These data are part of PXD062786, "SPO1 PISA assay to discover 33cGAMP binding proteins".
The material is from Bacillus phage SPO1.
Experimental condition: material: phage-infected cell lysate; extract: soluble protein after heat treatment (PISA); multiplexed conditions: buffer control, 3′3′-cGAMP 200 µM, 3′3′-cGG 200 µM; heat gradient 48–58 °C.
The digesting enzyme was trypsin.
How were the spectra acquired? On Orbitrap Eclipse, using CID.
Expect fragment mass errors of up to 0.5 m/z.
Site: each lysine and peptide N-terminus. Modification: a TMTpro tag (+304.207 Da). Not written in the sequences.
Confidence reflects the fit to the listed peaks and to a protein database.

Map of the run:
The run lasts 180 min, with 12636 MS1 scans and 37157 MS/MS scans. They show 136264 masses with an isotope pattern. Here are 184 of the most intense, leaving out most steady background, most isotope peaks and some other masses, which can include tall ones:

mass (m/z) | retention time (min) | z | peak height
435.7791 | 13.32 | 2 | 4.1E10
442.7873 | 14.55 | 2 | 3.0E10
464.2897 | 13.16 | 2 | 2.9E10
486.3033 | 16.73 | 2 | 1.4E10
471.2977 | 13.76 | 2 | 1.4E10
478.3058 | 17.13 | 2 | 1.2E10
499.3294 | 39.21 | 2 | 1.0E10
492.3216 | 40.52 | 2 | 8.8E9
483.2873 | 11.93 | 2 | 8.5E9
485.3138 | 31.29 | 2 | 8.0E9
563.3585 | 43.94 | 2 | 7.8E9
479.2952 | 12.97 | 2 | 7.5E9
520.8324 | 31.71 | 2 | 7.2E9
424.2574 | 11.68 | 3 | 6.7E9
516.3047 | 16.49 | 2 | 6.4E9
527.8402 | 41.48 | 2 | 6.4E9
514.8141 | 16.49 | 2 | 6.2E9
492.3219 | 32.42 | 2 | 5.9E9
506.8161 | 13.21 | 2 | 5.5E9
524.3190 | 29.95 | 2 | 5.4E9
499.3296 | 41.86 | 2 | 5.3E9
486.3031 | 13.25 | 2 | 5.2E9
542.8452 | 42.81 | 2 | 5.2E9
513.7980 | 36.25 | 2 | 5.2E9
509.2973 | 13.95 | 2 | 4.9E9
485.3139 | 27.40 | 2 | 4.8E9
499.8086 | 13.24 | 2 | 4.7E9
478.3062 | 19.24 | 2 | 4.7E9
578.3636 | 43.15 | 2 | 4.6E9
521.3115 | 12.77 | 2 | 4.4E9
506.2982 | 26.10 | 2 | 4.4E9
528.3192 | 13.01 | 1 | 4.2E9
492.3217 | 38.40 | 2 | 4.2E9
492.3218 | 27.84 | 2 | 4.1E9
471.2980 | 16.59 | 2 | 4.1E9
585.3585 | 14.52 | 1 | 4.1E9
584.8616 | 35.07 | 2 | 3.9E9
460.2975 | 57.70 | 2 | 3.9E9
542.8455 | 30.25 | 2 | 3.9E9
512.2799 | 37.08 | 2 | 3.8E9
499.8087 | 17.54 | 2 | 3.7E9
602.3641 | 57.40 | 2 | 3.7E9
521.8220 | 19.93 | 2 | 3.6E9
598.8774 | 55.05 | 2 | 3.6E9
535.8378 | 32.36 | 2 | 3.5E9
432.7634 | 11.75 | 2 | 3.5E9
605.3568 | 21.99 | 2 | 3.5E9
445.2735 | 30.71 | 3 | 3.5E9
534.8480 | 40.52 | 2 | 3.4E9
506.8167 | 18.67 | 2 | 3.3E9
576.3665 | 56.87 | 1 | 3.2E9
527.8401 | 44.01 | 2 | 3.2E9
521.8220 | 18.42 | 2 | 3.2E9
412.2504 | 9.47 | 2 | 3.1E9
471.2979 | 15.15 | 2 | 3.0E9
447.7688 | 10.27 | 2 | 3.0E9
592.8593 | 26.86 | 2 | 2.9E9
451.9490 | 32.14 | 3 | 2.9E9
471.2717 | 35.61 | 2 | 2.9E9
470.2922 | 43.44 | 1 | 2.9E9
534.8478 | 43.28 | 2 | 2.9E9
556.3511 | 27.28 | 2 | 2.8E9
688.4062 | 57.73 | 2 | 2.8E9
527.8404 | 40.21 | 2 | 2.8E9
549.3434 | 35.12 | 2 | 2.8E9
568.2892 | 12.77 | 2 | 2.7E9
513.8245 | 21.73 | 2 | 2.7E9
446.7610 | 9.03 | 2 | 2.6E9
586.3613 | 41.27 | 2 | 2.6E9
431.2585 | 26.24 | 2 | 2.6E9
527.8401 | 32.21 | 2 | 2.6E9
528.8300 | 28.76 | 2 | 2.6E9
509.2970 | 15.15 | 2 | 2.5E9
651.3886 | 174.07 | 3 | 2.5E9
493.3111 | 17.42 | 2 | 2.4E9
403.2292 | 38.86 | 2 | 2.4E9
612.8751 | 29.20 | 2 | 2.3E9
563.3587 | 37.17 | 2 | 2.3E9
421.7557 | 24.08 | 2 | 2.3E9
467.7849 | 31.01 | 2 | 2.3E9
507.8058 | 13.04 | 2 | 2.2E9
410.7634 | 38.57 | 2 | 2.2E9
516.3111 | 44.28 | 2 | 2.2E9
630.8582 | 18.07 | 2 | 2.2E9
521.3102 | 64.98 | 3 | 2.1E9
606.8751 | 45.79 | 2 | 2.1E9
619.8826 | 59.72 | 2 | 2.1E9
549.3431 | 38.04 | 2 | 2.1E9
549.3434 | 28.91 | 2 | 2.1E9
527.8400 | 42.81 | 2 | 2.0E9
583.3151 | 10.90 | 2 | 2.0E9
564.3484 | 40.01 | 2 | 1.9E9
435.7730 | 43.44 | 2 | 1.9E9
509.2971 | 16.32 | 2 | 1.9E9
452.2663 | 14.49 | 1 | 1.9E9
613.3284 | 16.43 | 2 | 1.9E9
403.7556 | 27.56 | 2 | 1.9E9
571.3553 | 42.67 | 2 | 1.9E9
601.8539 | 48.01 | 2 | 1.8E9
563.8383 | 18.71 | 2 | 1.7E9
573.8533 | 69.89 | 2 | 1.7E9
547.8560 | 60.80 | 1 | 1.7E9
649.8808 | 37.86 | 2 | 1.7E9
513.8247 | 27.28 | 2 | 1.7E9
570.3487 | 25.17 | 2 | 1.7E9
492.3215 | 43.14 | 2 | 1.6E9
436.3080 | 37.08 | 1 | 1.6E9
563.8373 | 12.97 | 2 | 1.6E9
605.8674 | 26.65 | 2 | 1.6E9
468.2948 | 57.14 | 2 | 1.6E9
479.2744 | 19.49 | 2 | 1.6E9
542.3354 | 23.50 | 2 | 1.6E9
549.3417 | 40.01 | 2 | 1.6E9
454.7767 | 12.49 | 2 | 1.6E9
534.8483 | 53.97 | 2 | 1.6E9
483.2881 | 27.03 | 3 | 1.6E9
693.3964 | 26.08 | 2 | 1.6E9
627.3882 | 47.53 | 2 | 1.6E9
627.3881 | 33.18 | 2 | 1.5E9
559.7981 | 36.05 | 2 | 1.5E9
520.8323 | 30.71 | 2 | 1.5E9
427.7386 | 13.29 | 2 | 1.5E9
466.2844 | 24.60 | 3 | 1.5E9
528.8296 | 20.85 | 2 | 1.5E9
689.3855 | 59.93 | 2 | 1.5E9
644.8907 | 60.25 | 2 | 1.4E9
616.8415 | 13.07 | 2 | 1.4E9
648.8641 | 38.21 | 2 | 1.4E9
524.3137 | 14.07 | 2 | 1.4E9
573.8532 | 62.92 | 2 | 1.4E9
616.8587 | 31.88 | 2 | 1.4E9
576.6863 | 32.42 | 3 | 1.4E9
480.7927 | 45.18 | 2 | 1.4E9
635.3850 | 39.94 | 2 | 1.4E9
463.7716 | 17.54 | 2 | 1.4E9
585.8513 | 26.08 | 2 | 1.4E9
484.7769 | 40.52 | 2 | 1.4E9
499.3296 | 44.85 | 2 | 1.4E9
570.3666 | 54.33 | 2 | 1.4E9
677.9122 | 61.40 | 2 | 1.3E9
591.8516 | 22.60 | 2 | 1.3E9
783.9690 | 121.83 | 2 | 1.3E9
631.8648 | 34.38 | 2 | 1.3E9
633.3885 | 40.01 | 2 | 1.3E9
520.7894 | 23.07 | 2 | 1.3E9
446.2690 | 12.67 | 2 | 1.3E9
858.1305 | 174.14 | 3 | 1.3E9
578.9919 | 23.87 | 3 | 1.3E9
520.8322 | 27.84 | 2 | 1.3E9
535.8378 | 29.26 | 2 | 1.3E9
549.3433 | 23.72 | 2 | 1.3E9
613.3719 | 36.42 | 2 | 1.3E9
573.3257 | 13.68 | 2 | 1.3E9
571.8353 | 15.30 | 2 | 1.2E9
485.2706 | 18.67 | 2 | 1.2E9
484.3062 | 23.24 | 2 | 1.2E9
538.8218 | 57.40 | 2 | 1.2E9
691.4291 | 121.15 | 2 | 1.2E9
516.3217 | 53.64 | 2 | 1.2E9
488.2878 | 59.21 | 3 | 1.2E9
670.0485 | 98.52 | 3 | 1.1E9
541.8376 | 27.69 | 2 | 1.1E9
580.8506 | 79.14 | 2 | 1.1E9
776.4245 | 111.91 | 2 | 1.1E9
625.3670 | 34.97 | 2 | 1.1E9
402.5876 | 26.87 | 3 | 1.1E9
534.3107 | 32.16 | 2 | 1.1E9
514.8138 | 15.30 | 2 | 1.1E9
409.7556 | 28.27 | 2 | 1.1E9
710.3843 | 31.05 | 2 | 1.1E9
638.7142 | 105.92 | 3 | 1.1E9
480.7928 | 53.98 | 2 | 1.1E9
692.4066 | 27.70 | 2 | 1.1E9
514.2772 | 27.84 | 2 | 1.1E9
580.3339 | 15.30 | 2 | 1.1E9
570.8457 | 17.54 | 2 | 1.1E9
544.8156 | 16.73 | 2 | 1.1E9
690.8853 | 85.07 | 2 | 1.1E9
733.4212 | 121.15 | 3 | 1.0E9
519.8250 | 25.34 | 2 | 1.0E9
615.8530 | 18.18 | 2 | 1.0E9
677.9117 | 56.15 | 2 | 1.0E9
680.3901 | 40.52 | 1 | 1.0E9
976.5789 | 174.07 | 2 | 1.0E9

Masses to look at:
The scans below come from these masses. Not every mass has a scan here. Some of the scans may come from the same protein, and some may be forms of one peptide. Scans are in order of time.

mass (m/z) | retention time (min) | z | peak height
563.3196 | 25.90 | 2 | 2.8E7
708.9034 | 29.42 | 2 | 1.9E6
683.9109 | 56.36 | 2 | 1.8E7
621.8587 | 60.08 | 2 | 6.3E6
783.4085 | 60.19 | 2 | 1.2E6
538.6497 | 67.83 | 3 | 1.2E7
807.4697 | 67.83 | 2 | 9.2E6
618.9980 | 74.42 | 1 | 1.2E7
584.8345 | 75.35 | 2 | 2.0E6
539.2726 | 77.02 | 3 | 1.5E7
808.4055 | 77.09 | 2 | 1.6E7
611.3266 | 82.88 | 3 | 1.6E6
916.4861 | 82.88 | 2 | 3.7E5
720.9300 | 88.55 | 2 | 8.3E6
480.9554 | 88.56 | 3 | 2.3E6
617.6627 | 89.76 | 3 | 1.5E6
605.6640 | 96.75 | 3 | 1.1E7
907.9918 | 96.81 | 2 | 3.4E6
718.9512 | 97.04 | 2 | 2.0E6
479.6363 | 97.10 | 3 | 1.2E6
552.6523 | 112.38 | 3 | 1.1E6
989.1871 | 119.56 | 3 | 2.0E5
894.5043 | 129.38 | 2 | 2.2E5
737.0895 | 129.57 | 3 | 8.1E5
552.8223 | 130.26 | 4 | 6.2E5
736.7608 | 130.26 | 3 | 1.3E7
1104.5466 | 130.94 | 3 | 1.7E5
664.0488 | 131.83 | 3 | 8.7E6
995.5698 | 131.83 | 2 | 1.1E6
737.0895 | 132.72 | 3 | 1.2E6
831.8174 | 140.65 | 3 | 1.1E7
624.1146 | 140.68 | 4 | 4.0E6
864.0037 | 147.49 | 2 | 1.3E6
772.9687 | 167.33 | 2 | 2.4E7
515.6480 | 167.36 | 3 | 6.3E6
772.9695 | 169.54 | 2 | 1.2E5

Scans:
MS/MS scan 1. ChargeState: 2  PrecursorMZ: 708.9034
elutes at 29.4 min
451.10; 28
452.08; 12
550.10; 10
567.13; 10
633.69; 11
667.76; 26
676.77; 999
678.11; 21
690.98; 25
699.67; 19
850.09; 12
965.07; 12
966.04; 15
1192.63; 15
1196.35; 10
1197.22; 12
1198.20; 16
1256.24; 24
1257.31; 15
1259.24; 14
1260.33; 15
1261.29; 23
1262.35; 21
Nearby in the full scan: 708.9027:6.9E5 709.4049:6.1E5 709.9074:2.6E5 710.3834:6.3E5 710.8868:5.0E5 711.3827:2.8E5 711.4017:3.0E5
Best match: M(+15.99)EQGTVK (15%) / FNEEAAK (10%) / another sequence or form (75%)
Another sequence also explains some of the peaks.
Annotation (best match): 451.10 [y1] | 690.98 [b3-H2O]

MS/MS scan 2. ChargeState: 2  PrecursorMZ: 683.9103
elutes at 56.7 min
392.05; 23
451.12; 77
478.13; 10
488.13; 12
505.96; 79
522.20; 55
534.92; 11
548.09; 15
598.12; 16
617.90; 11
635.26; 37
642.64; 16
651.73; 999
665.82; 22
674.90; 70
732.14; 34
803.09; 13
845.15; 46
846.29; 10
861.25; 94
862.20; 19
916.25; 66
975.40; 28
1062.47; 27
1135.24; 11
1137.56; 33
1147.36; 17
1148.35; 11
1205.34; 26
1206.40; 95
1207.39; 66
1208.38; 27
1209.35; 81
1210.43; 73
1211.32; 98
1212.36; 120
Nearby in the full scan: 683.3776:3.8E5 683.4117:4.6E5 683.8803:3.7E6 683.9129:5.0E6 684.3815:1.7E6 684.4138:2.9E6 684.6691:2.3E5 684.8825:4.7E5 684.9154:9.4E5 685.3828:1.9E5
Best match: SNPELAK (95%)
Annotation: 392.05 [b1] | 451.12 [y1] | 478.13 [a2] | 505.96 [b2] | 522.20 [y2] | 635.26 [y3] | 674.90 [parent-H2O^2] | 732.14 [b4] | 845.15 [b5] | 846.29 [b5 isotope] | 861.25 [y5] | 862.20 [y5 isotope] | 916.25 [b6] | 975.40 [y6]

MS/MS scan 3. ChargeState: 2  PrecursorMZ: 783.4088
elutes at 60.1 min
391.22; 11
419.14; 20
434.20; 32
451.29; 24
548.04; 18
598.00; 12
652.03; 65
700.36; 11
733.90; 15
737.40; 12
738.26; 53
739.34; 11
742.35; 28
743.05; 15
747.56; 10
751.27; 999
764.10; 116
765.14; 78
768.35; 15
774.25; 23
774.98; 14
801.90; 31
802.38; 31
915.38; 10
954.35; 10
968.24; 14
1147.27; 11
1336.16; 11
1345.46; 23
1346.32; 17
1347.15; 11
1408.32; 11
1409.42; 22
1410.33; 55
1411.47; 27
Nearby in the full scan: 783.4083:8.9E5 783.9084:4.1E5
Best match: NETDGFM(+15.99)K (70%) / another sequence or form (30%)
Annotation: 419.14 [b1] | 434.20 [y1-NH3] | 451.29 [y1] | 764.10 [b4] | 774.25 [parent-H2O^2] | 802.38 [y4] | 968.24 [b6]

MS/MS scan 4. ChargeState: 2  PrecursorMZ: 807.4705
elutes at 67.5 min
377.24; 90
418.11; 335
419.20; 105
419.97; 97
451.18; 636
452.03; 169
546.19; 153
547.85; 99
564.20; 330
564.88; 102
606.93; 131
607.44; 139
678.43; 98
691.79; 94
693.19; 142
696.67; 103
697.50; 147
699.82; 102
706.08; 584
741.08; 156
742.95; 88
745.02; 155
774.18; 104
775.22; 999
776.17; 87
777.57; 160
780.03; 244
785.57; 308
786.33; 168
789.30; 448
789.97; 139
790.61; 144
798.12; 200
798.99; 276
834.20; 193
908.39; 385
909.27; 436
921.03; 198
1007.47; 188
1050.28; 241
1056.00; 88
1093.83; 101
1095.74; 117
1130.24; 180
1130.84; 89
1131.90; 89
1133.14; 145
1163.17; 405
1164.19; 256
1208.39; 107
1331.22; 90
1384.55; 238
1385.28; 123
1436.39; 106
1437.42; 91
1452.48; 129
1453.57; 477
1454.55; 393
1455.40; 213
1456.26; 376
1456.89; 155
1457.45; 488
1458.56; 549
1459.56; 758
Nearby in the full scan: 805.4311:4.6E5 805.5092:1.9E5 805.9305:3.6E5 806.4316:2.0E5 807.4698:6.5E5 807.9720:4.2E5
Best match: TSNVGASELK (99%)
Annotation: 451.18 [y1] | 452.03 [y1 isotope] | 546.19 [y2-H2O] | 564.20 [y2] | 606.93 [b3] | 693.19 [y3] | 706.08 [b4] | 780.03 [y4] | 798.12 [parent-H2O^2] | 834.20 [b6] | 908.39 [y6] | 1007.47 [y7] | 1050.28 [b8] | 1163.17 [b9] | 1164.19 [b9 isotope] | 1208.39 [y9]

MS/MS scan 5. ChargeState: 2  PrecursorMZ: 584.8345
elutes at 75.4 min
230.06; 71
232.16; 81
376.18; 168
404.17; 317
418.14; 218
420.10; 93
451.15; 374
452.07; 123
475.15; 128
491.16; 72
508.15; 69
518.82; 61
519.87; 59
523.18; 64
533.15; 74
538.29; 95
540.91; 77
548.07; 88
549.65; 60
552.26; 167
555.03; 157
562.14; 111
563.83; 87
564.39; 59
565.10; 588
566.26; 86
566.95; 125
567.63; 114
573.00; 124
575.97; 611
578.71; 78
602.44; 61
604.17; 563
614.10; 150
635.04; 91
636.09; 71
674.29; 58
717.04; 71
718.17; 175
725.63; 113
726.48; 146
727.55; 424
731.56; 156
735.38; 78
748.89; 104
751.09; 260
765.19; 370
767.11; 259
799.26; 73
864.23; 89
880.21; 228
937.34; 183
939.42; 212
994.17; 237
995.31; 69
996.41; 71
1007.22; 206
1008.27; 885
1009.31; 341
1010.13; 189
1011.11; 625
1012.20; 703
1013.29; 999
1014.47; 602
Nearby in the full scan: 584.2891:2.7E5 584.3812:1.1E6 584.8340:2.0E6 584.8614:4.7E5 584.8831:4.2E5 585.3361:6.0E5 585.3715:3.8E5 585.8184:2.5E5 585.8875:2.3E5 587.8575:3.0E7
Best match: VAEYLNR (98%)
Annotation: 376.18 [a1] | 404.17 [b1] | 475.15 [b2] | 548.07 [y4-NH3] | 565.10 [y4] | 566.26 [y4 isotope] | 575.97 [parent-H2O^2] | 604.17 [b3] | 765.19 [y6] | 767.11 [b4] | 880.21 [b5]

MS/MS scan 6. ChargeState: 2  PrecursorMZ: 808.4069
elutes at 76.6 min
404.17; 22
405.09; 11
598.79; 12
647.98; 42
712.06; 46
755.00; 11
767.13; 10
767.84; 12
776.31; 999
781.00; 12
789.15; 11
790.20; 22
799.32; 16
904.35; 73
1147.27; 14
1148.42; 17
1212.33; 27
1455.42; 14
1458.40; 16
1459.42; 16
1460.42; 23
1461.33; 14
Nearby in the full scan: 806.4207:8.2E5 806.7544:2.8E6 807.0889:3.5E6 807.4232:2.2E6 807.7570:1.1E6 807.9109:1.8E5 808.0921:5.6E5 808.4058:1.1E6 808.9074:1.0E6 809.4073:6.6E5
Best match: VSQGIDNEFM(+15.99)R (90%)
Annotation: 404.17 [b1] | 712.06 [y5] | 904.35 [b6] | 1212.33 [y10]

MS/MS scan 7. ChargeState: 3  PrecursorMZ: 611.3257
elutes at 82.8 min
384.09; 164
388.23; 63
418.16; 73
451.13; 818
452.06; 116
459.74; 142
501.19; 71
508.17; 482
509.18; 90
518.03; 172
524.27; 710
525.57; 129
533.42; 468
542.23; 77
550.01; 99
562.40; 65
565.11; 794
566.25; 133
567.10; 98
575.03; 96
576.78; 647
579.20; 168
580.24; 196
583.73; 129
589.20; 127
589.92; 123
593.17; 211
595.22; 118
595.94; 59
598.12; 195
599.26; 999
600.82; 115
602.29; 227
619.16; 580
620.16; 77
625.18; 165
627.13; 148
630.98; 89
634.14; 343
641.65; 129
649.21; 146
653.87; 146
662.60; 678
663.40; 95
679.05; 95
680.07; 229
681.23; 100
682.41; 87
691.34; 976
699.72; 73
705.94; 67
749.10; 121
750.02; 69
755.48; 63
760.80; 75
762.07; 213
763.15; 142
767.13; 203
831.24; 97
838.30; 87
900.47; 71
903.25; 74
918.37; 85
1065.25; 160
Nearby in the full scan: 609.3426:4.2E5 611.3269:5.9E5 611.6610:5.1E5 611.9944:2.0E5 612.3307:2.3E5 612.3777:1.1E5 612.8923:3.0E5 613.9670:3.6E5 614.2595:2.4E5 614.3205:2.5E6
Best match: NVTPDSFSDGGK (99%)
Annotation: 384.09 [y5^2] | 451.13 [y1] | 452.06 [y1 isotope] | 459.74 [b6^2] | 508.17 [y2] | 509.18 [y2 isotope] | 518.03 [b2] | 524.27 [b7-H2O^2] | 533.42 [b7^2] | 565.11 [y3] | 566.25 [y3 isotope] | 576.78 [b8^2] | 619.16 [b3] | 620.16 [b3 isotope] | 625.18 [b9-H2O^2] | 634.14 [b9^2] | 662.60 [b10^2] | 680.07 [y4] | 681.23 [y4 isotope] | 691.34 [b11^2] | 749.10 [y5-H2O] | 750.02 [y5-H2O isotope] | 767.13 [y5] | 831.24 [b5] | 918.37 [b6] | 1065.25 [b7]

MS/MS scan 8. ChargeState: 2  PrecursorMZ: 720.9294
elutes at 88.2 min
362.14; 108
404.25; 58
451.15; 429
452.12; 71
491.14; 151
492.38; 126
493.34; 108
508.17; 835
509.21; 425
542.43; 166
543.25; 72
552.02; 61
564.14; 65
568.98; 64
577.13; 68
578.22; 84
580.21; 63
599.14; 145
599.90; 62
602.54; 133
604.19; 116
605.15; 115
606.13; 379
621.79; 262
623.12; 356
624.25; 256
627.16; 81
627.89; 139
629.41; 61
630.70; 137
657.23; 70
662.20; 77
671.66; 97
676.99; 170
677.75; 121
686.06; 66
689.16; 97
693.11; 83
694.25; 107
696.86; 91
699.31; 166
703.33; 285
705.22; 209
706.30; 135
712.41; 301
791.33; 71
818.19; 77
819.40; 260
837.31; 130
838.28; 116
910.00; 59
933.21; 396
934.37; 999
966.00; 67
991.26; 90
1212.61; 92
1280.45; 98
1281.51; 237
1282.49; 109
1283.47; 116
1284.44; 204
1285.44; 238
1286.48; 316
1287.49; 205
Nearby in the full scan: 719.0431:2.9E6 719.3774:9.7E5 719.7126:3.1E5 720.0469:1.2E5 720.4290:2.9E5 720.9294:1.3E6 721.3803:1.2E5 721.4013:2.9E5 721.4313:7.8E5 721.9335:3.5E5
Best match: GEITLN(+0.98)GK (98%)
Annotation: 362.14 [b1] | 451.15 [y1] | 452.12 [y1 isotope] | 491.14 [b2] | 508.17 [y2] | 604.19 [b3] | 606.13 [y3-NH3] | 623.12 [y3] | 705.22 [b4] | 818.19 [b5] | 837.31 [y5]

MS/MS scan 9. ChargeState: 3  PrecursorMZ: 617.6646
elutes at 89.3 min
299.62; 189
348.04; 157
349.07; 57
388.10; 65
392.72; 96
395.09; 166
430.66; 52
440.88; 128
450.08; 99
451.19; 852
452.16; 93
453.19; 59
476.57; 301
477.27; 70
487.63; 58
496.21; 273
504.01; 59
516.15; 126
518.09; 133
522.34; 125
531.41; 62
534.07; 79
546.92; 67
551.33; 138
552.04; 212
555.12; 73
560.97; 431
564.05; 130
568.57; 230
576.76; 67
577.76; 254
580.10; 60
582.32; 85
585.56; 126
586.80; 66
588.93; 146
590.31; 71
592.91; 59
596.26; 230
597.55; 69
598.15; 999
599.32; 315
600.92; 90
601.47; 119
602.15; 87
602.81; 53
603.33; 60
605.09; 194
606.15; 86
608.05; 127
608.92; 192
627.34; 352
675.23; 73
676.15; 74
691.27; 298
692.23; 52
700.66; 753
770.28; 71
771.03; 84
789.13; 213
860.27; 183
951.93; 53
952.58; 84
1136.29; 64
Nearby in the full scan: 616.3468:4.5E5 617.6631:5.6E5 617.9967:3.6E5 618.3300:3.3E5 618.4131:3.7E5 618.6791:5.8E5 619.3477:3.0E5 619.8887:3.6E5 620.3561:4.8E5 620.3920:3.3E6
Best match: ENQLYDSVM(+15.99)K (99%)
Annotation: 299.62 [y2^2] | 392.72 [y4^2] | 450.08 [y5^2] | 451.19 [y1] | 452.16 [y1 isotope] | 476.57 [b5^2] | 534.07 [b6^2] | 577.76 [b7^2] | 598.15 [y2] | 599.32 [y2 isotope] | 627.34 [b8^2] | 676.15 [b3] | 700.66 [b9^2] | 789.13 [b4]

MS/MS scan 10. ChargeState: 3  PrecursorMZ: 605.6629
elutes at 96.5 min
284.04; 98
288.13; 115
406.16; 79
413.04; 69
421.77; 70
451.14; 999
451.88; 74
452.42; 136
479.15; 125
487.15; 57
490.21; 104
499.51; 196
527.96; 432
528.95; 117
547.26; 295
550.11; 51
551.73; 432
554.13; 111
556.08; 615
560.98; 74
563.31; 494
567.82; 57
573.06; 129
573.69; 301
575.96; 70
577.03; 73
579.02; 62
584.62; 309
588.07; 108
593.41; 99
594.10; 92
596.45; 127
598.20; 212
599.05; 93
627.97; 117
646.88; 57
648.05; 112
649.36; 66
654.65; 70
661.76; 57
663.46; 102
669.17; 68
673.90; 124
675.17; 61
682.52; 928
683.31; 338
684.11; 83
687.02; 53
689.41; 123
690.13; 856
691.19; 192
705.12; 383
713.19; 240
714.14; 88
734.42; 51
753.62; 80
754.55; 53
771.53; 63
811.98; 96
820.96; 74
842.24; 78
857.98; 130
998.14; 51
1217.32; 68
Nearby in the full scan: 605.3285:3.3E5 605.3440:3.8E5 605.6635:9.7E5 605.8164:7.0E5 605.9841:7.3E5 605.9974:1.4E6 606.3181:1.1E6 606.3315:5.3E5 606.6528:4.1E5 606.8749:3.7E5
Best match: TGNLPADEDFK (99%)
Annotation: 406.16 [b1] | 421.77 [y4^2] | 451.14 [y1] | 479.15 [y5^2] | 487.15 [b7^2] | 551.73 [b8^2] | 554.13 [y7-H2O^2] | 563.31 [y7^2] | 577.03 [b3] | 598.20 [y2] | 599.05 [y2 isotope] | 673.90 [b10-H2O^2] | 682.52 [b10^2] | 690.13 [b4] | 691.19 [b4 isotope] | 705.12 [y10^2] | 713.19 [y3] | 714.14 [y3 isotope] | 842.24 [y4] | 1217.32 [b9]

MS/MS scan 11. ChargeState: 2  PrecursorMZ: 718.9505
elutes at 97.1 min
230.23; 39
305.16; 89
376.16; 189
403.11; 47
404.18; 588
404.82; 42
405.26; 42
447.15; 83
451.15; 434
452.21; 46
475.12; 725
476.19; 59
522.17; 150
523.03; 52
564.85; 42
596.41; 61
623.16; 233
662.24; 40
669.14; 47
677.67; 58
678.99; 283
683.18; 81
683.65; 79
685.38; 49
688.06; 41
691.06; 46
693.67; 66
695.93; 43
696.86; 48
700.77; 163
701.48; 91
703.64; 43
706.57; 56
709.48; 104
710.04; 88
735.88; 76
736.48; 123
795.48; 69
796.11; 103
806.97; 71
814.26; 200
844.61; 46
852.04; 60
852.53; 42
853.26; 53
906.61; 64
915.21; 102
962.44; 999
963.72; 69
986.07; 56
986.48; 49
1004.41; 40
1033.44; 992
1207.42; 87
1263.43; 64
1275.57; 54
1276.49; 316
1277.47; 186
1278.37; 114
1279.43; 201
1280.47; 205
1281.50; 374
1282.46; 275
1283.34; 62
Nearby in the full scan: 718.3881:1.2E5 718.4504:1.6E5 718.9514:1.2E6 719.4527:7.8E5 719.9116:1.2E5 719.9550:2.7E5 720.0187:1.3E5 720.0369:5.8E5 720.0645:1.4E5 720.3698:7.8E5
Best match: VAPELTAK (99%)
Annotation: 376.16 [a1] | 404.18 [b1] | 447.15 [a2] | 451.15 [y1] | 452.21 [y1 isotope] | 475.12 [b2] | 476.19 [b2 isotope] | 522.17 [y2] | 523.03 [y2 isotope] | 623.16 [y3] | 683.18 [b4-H2O] | 701.48 [b4] | 710.04 [parent-H2O^2] | 736.48 [y4] | 814.26 [b5] | 915.21 [b6] | 962.44 [y6] | 986.48 [b7] | 1033.44 [y7]

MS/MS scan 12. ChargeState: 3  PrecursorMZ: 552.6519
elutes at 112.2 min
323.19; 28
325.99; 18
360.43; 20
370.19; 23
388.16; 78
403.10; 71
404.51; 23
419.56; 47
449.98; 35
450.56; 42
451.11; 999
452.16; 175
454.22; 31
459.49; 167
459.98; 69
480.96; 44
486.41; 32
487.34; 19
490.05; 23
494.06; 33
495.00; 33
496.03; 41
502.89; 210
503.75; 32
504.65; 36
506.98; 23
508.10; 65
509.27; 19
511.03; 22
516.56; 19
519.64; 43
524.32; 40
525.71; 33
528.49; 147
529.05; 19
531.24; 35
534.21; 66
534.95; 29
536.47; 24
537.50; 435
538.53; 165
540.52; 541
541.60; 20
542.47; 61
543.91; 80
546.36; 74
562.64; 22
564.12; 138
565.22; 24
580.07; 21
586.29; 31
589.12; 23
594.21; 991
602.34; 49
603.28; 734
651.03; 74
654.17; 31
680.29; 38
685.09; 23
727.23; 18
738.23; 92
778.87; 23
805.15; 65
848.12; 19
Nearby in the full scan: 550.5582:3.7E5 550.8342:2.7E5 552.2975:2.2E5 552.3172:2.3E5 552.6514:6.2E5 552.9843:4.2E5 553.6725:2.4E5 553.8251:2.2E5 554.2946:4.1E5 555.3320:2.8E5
Best match: DAENALSSLK (95%)
Annotation: 451.11 [y1] | 452.16 [y1 isotope] | 459.49 [b6^2] | 502.89 [b7^2] | 537.50 [b8-H2O^2] | 564.12 [y2] | 565.22 [y2 isotope] | 594.21 [b9-H2O^2] | 603.28 [b9^2] | 738.23 [y4] | 805.15 [b5]

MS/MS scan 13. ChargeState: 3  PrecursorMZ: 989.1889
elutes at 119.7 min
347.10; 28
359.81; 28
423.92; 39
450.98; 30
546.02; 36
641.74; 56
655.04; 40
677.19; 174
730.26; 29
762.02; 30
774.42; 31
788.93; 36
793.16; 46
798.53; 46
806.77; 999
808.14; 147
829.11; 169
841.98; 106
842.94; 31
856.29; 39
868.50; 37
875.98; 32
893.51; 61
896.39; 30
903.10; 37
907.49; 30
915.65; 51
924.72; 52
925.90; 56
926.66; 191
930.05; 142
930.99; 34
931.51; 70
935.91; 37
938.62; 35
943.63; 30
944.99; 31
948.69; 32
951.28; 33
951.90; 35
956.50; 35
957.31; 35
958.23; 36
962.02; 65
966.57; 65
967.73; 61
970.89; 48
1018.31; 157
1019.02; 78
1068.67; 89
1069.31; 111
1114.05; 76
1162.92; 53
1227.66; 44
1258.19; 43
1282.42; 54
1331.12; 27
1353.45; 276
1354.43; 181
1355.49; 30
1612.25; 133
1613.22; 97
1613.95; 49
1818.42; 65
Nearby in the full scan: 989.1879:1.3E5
Best match: IQPSVTPSPAAPPSTDQLM(+15.99)M(+15.99)EK (90%)
Annotation: 450.98 [y1] | 546.02 [b2] | 677.19 [b11^2] | 730.26 [b4] | 774.42 [b13^2] | 806.77 [y11^2] | 829.11 [b5] | 841.98 [y12^2] | 856.29 [y4-H2O] | 925.90 [b16^2] | 926.66 [y14^2] | 1018.31 [y16^2] | 1069.31 [y17^2] | 1282.42 [b10] | 1353.45 [b11] | 1354.43 [b11 isotope]

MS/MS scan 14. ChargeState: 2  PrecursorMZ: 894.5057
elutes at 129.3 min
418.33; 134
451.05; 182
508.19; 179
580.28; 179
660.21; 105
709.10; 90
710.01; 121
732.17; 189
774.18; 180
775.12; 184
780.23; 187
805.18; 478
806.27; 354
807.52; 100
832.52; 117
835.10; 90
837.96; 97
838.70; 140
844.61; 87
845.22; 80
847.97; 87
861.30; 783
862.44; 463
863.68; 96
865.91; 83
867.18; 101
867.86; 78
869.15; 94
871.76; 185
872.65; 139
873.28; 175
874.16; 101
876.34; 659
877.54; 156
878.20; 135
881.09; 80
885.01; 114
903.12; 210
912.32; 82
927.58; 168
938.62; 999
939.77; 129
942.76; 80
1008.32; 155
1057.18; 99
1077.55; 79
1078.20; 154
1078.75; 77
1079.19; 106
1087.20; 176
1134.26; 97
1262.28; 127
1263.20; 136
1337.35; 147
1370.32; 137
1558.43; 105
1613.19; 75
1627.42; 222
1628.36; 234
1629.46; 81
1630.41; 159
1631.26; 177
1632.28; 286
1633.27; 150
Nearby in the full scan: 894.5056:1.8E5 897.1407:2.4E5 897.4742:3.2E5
Best match: LSNIEFAEEK (99%)
Annotation: 418.33 [b1] | 451.05 [y1] | 580.28 [y2] | 709.10 [y3] | 732.17 [b4] | 780.23 [y4] | 861.30 [b5] | 862.44 [b5 isotope] | 1008.32 [b6] | 1337.35 [b9] | 1370.32 [y9]

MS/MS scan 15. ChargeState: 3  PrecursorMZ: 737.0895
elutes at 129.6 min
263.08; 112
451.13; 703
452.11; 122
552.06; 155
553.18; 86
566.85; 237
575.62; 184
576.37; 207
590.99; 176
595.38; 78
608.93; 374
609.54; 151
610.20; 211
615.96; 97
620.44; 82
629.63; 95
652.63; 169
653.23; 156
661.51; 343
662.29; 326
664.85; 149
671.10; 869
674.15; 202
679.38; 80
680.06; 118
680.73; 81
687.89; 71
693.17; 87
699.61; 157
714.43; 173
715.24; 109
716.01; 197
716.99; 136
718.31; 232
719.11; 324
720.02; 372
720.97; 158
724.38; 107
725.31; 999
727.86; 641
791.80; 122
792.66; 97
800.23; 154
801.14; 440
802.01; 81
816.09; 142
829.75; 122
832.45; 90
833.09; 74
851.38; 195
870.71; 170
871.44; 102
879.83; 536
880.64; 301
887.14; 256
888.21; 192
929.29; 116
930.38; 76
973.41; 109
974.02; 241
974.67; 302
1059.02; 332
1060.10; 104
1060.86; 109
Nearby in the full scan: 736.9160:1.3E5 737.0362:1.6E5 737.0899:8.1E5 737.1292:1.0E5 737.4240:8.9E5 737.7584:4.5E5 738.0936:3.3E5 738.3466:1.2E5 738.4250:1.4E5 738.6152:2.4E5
Best match: IVVEAAN(+0.98)GPTTLEGTK (75%) / another sequence or form (25%)
Annotation: 451.13 [y1] | 452.11 [y1 isotope] | 552.06 [y2] | 575.62 [y8^2] | 595.38 [y9-H2O^2] | 608.93 [y3] | 661.51 [y10^2] | 791.80 [b13-H2O^2] | 801.14 [b13^2] | 816.09 [b5] | 833.09 [y5-H2O] | 851.38 [y5] | 879.83 [b15^2]

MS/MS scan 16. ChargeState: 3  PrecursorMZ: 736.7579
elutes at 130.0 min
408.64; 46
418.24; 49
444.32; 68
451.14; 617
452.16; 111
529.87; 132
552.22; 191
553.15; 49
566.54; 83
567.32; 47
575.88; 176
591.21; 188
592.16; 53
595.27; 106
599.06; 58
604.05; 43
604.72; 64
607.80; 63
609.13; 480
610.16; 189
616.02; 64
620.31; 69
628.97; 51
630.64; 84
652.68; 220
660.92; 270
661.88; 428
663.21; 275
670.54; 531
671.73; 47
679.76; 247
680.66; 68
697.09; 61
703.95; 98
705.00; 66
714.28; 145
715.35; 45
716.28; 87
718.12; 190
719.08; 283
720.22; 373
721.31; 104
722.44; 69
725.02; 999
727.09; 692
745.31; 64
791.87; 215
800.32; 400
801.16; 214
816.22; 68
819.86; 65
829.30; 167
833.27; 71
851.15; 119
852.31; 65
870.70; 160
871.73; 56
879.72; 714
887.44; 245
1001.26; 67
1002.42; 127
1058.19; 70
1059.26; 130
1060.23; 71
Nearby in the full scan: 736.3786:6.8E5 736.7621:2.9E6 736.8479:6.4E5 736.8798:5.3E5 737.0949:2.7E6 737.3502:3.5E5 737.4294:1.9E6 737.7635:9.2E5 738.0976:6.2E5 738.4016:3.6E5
Best match: IVVEAANGPTTLEGTK (99%)
Annotation: 418.24 [b1] | 451.14 [y1] | 452.16 [y1 isotope] | 529.87 [b8^2] | 552.22 [y2] | 553.15 [y2 isotope] | 575.88 [y8^2] | 591.21 [y3-H2O] | 592.16 [y3-H2O isotope] | 609.13 [y3] | 610.16 [y3 isotope] | 628.97 [b10^2] | 670.54 [b11-H2O^2] | 679.76 [b11^2] | 727.09 [b12-H2O^2] | 745.31 [b4] | 800.32 [b13^2] | 829.30 [b14^2] | 851.15 [y5] | 852.31 [y5 isotope] | 879.72 [b15^2] | 887.44 [b6]

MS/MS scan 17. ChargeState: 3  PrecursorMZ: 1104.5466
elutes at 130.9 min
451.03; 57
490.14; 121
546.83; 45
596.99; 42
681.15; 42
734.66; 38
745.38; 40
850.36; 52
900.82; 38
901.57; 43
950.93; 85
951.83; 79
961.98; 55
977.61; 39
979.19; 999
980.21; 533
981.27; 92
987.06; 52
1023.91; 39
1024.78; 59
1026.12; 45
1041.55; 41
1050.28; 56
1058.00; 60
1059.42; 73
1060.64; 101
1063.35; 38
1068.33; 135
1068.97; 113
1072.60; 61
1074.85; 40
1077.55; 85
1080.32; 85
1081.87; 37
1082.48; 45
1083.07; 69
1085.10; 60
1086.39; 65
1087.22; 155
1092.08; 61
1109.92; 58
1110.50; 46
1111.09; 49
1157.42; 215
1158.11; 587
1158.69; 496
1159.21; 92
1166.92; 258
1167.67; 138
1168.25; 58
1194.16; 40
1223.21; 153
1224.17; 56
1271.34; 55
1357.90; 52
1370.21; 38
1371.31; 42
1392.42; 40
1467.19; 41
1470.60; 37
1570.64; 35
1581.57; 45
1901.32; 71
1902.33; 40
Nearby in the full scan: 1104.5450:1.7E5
Best match: no peptide assigned

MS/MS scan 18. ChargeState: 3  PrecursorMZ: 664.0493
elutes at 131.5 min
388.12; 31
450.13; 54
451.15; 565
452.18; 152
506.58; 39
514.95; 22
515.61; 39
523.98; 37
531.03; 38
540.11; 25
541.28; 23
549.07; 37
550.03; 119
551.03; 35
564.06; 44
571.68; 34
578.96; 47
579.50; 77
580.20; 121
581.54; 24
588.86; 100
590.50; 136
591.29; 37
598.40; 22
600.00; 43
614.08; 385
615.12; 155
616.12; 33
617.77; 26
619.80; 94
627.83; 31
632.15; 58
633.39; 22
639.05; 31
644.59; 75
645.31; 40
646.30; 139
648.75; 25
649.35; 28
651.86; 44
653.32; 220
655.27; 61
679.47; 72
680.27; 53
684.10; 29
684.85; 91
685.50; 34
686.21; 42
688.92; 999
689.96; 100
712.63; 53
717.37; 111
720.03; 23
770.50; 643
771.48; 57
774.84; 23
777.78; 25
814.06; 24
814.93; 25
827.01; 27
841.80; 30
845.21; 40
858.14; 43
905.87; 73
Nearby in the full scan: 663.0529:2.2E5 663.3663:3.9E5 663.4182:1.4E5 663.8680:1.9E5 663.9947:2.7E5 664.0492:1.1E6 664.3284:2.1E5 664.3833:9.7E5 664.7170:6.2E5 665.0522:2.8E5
Best match: LLSVQTTEEAYK (99%)
Annotation: 451.15 [y1] | 452.18 [y1 isotope] | 580.20 [b8-H2O^2 or b8-NH3^2] | 588.86 [b8^2] | 614.08 [y2] | 615.12 [y2 isotope] | 653.32 [b9^2] | 688.92 [b10^2] | 717.37 [b4] | 770.50 [b11^2]

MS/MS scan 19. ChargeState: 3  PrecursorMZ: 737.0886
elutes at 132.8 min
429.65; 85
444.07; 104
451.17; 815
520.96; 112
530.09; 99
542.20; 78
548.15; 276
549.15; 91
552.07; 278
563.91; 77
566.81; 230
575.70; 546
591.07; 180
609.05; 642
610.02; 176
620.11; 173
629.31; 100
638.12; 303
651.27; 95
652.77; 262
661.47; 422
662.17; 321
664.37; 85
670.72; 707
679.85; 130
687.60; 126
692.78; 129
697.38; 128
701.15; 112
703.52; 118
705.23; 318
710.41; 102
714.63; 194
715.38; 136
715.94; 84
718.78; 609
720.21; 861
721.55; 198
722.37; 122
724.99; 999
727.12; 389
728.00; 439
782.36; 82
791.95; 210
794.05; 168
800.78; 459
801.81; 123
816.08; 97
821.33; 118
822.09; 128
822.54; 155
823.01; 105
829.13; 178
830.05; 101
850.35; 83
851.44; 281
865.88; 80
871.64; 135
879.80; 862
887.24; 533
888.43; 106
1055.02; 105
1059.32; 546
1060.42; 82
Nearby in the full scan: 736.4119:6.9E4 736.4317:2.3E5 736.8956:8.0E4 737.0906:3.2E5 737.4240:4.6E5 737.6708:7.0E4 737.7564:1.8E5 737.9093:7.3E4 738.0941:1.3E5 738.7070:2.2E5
Best match: IVVEAAN(+0.98)GPTTLEGTK (30%) / another sequence or form (70%)
Annotation: 451.17 [y1] | 530.09 [b8^2] | 552.07 [y2] | 575.70 [y8^2] | 609.05 [y3] | 610.02 [y3 isotope] | 629.31 [b10^2] | 661.47 [y10^2] | 670.72 [b11-H2O^2] | 679.85 [b11^2] | 697.38 [y11^2] | 727.12 [b12-H2O^2 or b4-H2O] | 800.78 [b13^2] | 829.13 [b14^2] | 851.44 [y5] | 879.80 [b15^2] | 887.24 [b6] | 888.43 [b6 isotope] | 1059.32 [b8] | 1060.42 [b8 isotope]

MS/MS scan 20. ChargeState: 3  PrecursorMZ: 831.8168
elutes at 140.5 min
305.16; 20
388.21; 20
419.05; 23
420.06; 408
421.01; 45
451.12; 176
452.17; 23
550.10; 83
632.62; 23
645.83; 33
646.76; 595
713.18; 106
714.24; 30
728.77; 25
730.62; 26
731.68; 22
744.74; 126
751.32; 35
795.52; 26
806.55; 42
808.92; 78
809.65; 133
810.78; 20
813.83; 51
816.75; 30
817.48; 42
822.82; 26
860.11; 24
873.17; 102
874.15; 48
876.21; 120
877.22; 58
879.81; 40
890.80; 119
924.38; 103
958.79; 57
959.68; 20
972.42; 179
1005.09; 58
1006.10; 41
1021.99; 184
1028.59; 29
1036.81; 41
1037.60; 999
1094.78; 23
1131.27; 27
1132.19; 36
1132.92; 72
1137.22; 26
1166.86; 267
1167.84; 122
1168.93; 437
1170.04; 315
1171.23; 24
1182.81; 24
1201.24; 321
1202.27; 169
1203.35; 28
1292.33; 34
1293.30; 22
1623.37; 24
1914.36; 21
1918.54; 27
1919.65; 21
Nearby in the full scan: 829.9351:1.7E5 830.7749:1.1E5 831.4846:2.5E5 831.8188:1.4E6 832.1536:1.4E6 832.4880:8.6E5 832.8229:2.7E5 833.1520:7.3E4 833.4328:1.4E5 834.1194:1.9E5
Best match: DPETLKPVEYYVK (99%)
Annotation: 420.06 [b1] | 421.01 [b1 isotope] | 451.12 [y1] | 452.17 [y1 isotope] | 550.10 [y2] | 646.76 [b6^2] | 713.18 [y3] | 714.24 [y3 isotope] | 744.74 [b8^2] | 809.65 [b9^2] | 817.48 [y8^2] | 860.11 [b5] | 876.21 [y4] | 877.22 [y4 isotope] | 890.80 [b10^2] | 924.38 [y10^2] | 972.42 [b11^2] | 1021.99 [b12^2] | 1037.60 [y12^2] | 1201.24 [y7] | 1202.27 [y7 isotope] | 1292.33 [b6] | 1293.30 [b6 isotope]

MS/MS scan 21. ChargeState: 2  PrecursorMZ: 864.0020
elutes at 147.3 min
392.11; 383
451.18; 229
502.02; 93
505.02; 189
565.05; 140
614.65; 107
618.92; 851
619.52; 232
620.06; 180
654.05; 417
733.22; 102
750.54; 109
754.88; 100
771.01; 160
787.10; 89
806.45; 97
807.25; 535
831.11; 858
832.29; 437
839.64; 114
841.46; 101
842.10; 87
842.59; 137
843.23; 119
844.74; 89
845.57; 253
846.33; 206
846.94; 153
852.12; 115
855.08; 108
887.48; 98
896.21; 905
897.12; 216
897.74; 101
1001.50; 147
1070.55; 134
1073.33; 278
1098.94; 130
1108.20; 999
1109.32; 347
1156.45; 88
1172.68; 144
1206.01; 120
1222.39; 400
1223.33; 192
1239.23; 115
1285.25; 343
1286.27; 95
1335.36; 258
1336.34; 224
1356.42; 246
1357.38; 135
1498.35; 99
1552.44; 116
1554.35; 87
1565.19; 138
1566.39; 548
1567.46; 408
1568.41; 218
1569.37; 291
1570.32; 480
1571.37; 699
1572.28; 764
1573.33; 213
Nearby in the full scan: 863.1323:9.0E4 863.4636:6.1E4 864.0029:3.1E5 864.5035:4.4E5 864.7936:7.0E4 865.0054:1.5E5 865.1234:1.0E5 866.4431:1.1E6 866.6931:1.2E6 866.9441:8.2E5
Best match: SLNPDLEVIAPVR (99%)
Annotation: 392.11 [y7^2 or b1] | 505.02 [b2] | 618.92 [b3] | 654.05 [y6] | 831.11 [b5] | 832.29 [b5 isotope] | 896.21 [y8] | 897.12 [y8 isotope] | 1073.33 [b7] | 1108.20 [y10] | 1109.32 [y10 isotope] | 1222.39 [y11] | 1223.33 [y11 isotope] | 1285.25 [b9] | 1286.27 [b9 isotope] | 1335.36 [y12] | 1336.34 [y12 isotope] | 1356.42 [b10] | 1357.38 [b10 isotope] | 1552.44 [b12]

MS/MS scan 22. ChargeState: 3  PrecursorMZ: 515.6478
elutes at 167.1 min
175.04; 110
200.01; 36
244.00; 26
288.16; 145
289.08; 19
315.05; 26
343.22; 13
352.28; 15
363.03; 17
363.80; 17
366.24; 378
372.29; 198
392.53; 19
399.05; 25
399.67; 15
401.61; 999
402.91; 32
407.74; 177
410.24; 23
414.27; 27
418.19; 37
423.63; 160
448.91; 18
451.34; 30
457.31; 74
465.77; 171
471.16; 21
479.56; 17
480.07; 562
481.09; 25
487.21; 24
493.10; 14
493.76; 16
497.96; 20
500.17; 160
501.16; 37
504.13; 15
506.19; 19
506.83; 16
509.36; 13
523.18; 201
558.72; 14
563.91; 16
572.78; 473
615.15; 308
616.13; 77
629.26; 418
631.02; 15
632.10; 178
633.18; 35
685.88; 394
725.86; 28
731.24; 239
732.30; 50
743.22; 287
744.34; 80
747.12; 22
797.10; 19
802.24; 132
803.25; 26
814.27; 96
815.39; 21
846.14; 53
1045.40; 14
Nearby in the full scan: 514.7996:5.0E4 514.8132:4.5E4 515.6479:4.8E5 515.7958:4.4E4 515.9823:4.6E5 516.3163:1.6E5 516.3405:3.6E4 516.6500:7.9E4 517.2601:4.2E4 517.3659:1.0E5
Best match: LVDVAQDVIIR (99%)
Annotation: 175.04 [y1] | 288.16 [y2] | 366.24 [b4^2] | 372.29 [y6^2] | 401.61 [b5^2] | 407.74 [y7^2] | 418.19 [b1] | 465.77 [b6^2] | 500.17 [y4] | 501.16 [y4 isotope] | 523.18 [b7^2] | 572.78 [b8^2] | 615.15 [y5] | 616.13 [y5 isotope] | 629.26 [b9^2] | 632.10 [b3] | 633.18 [b3 isotope] | 685.88 [b10^2] | 731.24 [b4] | 732.30 [b4 isotope] | 743.22 [y6] | 744.34 [y6 isotope] | 802.24 [b5] | 803.25 [b5 isotope] | 814.27 [y7] | 815.39 [y7 isotope] | 1045.40 [b7]

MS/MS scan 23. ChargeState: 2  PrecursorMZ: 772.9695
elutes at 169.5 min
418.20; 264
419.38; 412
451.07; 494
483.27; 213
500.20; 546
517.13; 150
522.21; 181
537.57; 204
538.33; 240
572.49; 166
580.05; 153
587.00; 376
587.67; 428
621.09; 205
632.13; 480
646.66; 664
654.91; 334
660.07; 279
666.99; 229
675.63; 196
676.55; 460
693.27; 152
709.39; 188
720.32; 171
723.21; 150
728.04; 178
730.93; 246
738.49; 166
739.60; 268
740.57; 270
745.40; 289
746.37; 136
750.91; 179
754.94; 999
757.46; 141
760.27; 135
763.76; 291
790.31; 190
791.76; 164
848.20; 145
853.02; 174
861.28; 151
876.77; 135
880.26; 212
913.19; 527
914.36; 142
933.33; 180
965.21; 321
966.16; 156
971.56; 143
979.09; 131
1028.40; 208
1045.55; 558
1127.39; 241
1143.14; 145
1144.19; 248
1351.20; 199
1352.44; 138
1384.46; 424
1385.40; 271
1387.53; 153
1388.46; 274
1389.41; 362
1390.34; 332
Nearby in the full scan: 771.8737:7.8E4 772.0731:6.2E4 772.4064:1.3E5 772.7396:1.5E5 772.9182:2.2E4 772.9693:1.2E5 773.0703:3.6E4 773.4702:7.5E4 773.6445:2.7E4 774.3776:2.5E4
The same neutral mass as scan 22, at another charge, but 2 min later. Recurring here: scan 22's b1, b3, b7 and y4.
Best match: LVDVAQDVIIR (90%)
Annotation: 418.20 [b1] | 500.20 [y4] | 517.13 [b2] | 632.13 [b3] | 763.76 [parent-H2O^2] | 913.19 [y8] | 914.36 [y8 isotope] | 1028.40 [y9] | 1045.55 [b7] | 1127.39 [y10]

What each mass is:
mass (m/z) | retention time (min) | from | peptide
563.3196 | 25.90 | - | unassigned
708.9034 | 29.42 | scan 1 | M(+15.99)EQGTVK (only a guess)
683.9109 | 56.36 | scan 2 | SNPELAK
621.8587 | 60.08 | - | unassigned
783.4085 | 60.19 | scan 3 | NETDGFM(+15.99)K (uncertain)
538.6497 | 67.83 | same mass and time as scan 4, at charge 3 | TSNVGASELK
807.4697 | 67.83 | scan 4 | TSNVGASELK
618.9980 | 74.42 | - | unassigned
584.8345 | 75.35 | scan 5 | VAEYLNR
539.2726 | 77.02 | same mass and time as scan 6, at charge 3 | VSQGIDNEFM(+15.99)R
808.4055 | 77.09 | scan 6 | VSQGIDNEFM(+15.99)R
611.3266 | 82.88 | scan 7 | NVTPDSFSDGGK
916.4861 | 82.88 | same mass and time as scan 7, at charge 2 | NVTPDSFSDGGK
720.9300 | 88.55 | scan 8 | GEITLN(+0.98)GK
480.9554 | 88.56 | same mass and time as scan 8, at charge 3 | GEITLN(+0.98)GK
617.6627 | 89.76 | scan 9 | ENQLYDSVM(+15.99)K
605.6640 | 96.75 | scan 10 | TGNLPADEDFK
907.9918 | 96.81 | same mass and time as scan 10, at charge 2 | TGNLPADEDFK
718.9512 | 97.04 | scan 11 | VAPELTAK
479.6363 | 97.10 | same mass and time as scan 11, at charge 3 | VAPELTAK
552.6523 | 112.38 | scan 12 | DAENALSSLK
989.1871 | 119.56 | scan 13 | IQPSVTPSPAAPPSTDQLM(+15.99)M(+15.99)EK
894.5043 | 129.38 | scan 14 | LSNIEFAEEK
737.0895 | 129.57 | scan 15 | IVVEAAN(+0.98)GPTTLEGTK (uncertain)
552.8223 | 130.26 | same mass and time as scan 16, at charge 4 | IVVEAANGPTTLEGTK
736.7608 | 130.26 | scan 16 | IVVEAANGPTTLEGTK
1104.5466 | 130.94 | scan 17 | unassigned
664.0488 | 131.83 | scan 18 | LLSVQTTEEAYK
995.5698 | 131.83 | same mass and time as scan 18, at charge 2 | LLSVQTTEEAYK
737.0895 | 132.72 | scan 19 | IVVEAAN(+0.98)GPTTLEGTK (only a guess)
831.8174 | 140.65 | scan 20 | DPETLKPVEYYVK
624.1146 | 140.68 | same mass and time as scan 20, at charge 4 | DPETLKPVEYYVK
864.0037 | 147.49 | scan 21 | SLNPDLEVIAPVR
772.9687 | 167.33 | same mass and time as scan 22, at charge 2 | LVDVAQDVIIR
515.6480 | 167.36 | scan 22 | LVDVAQDVIIR
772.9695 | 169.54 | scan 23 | LVDVAQDVIIR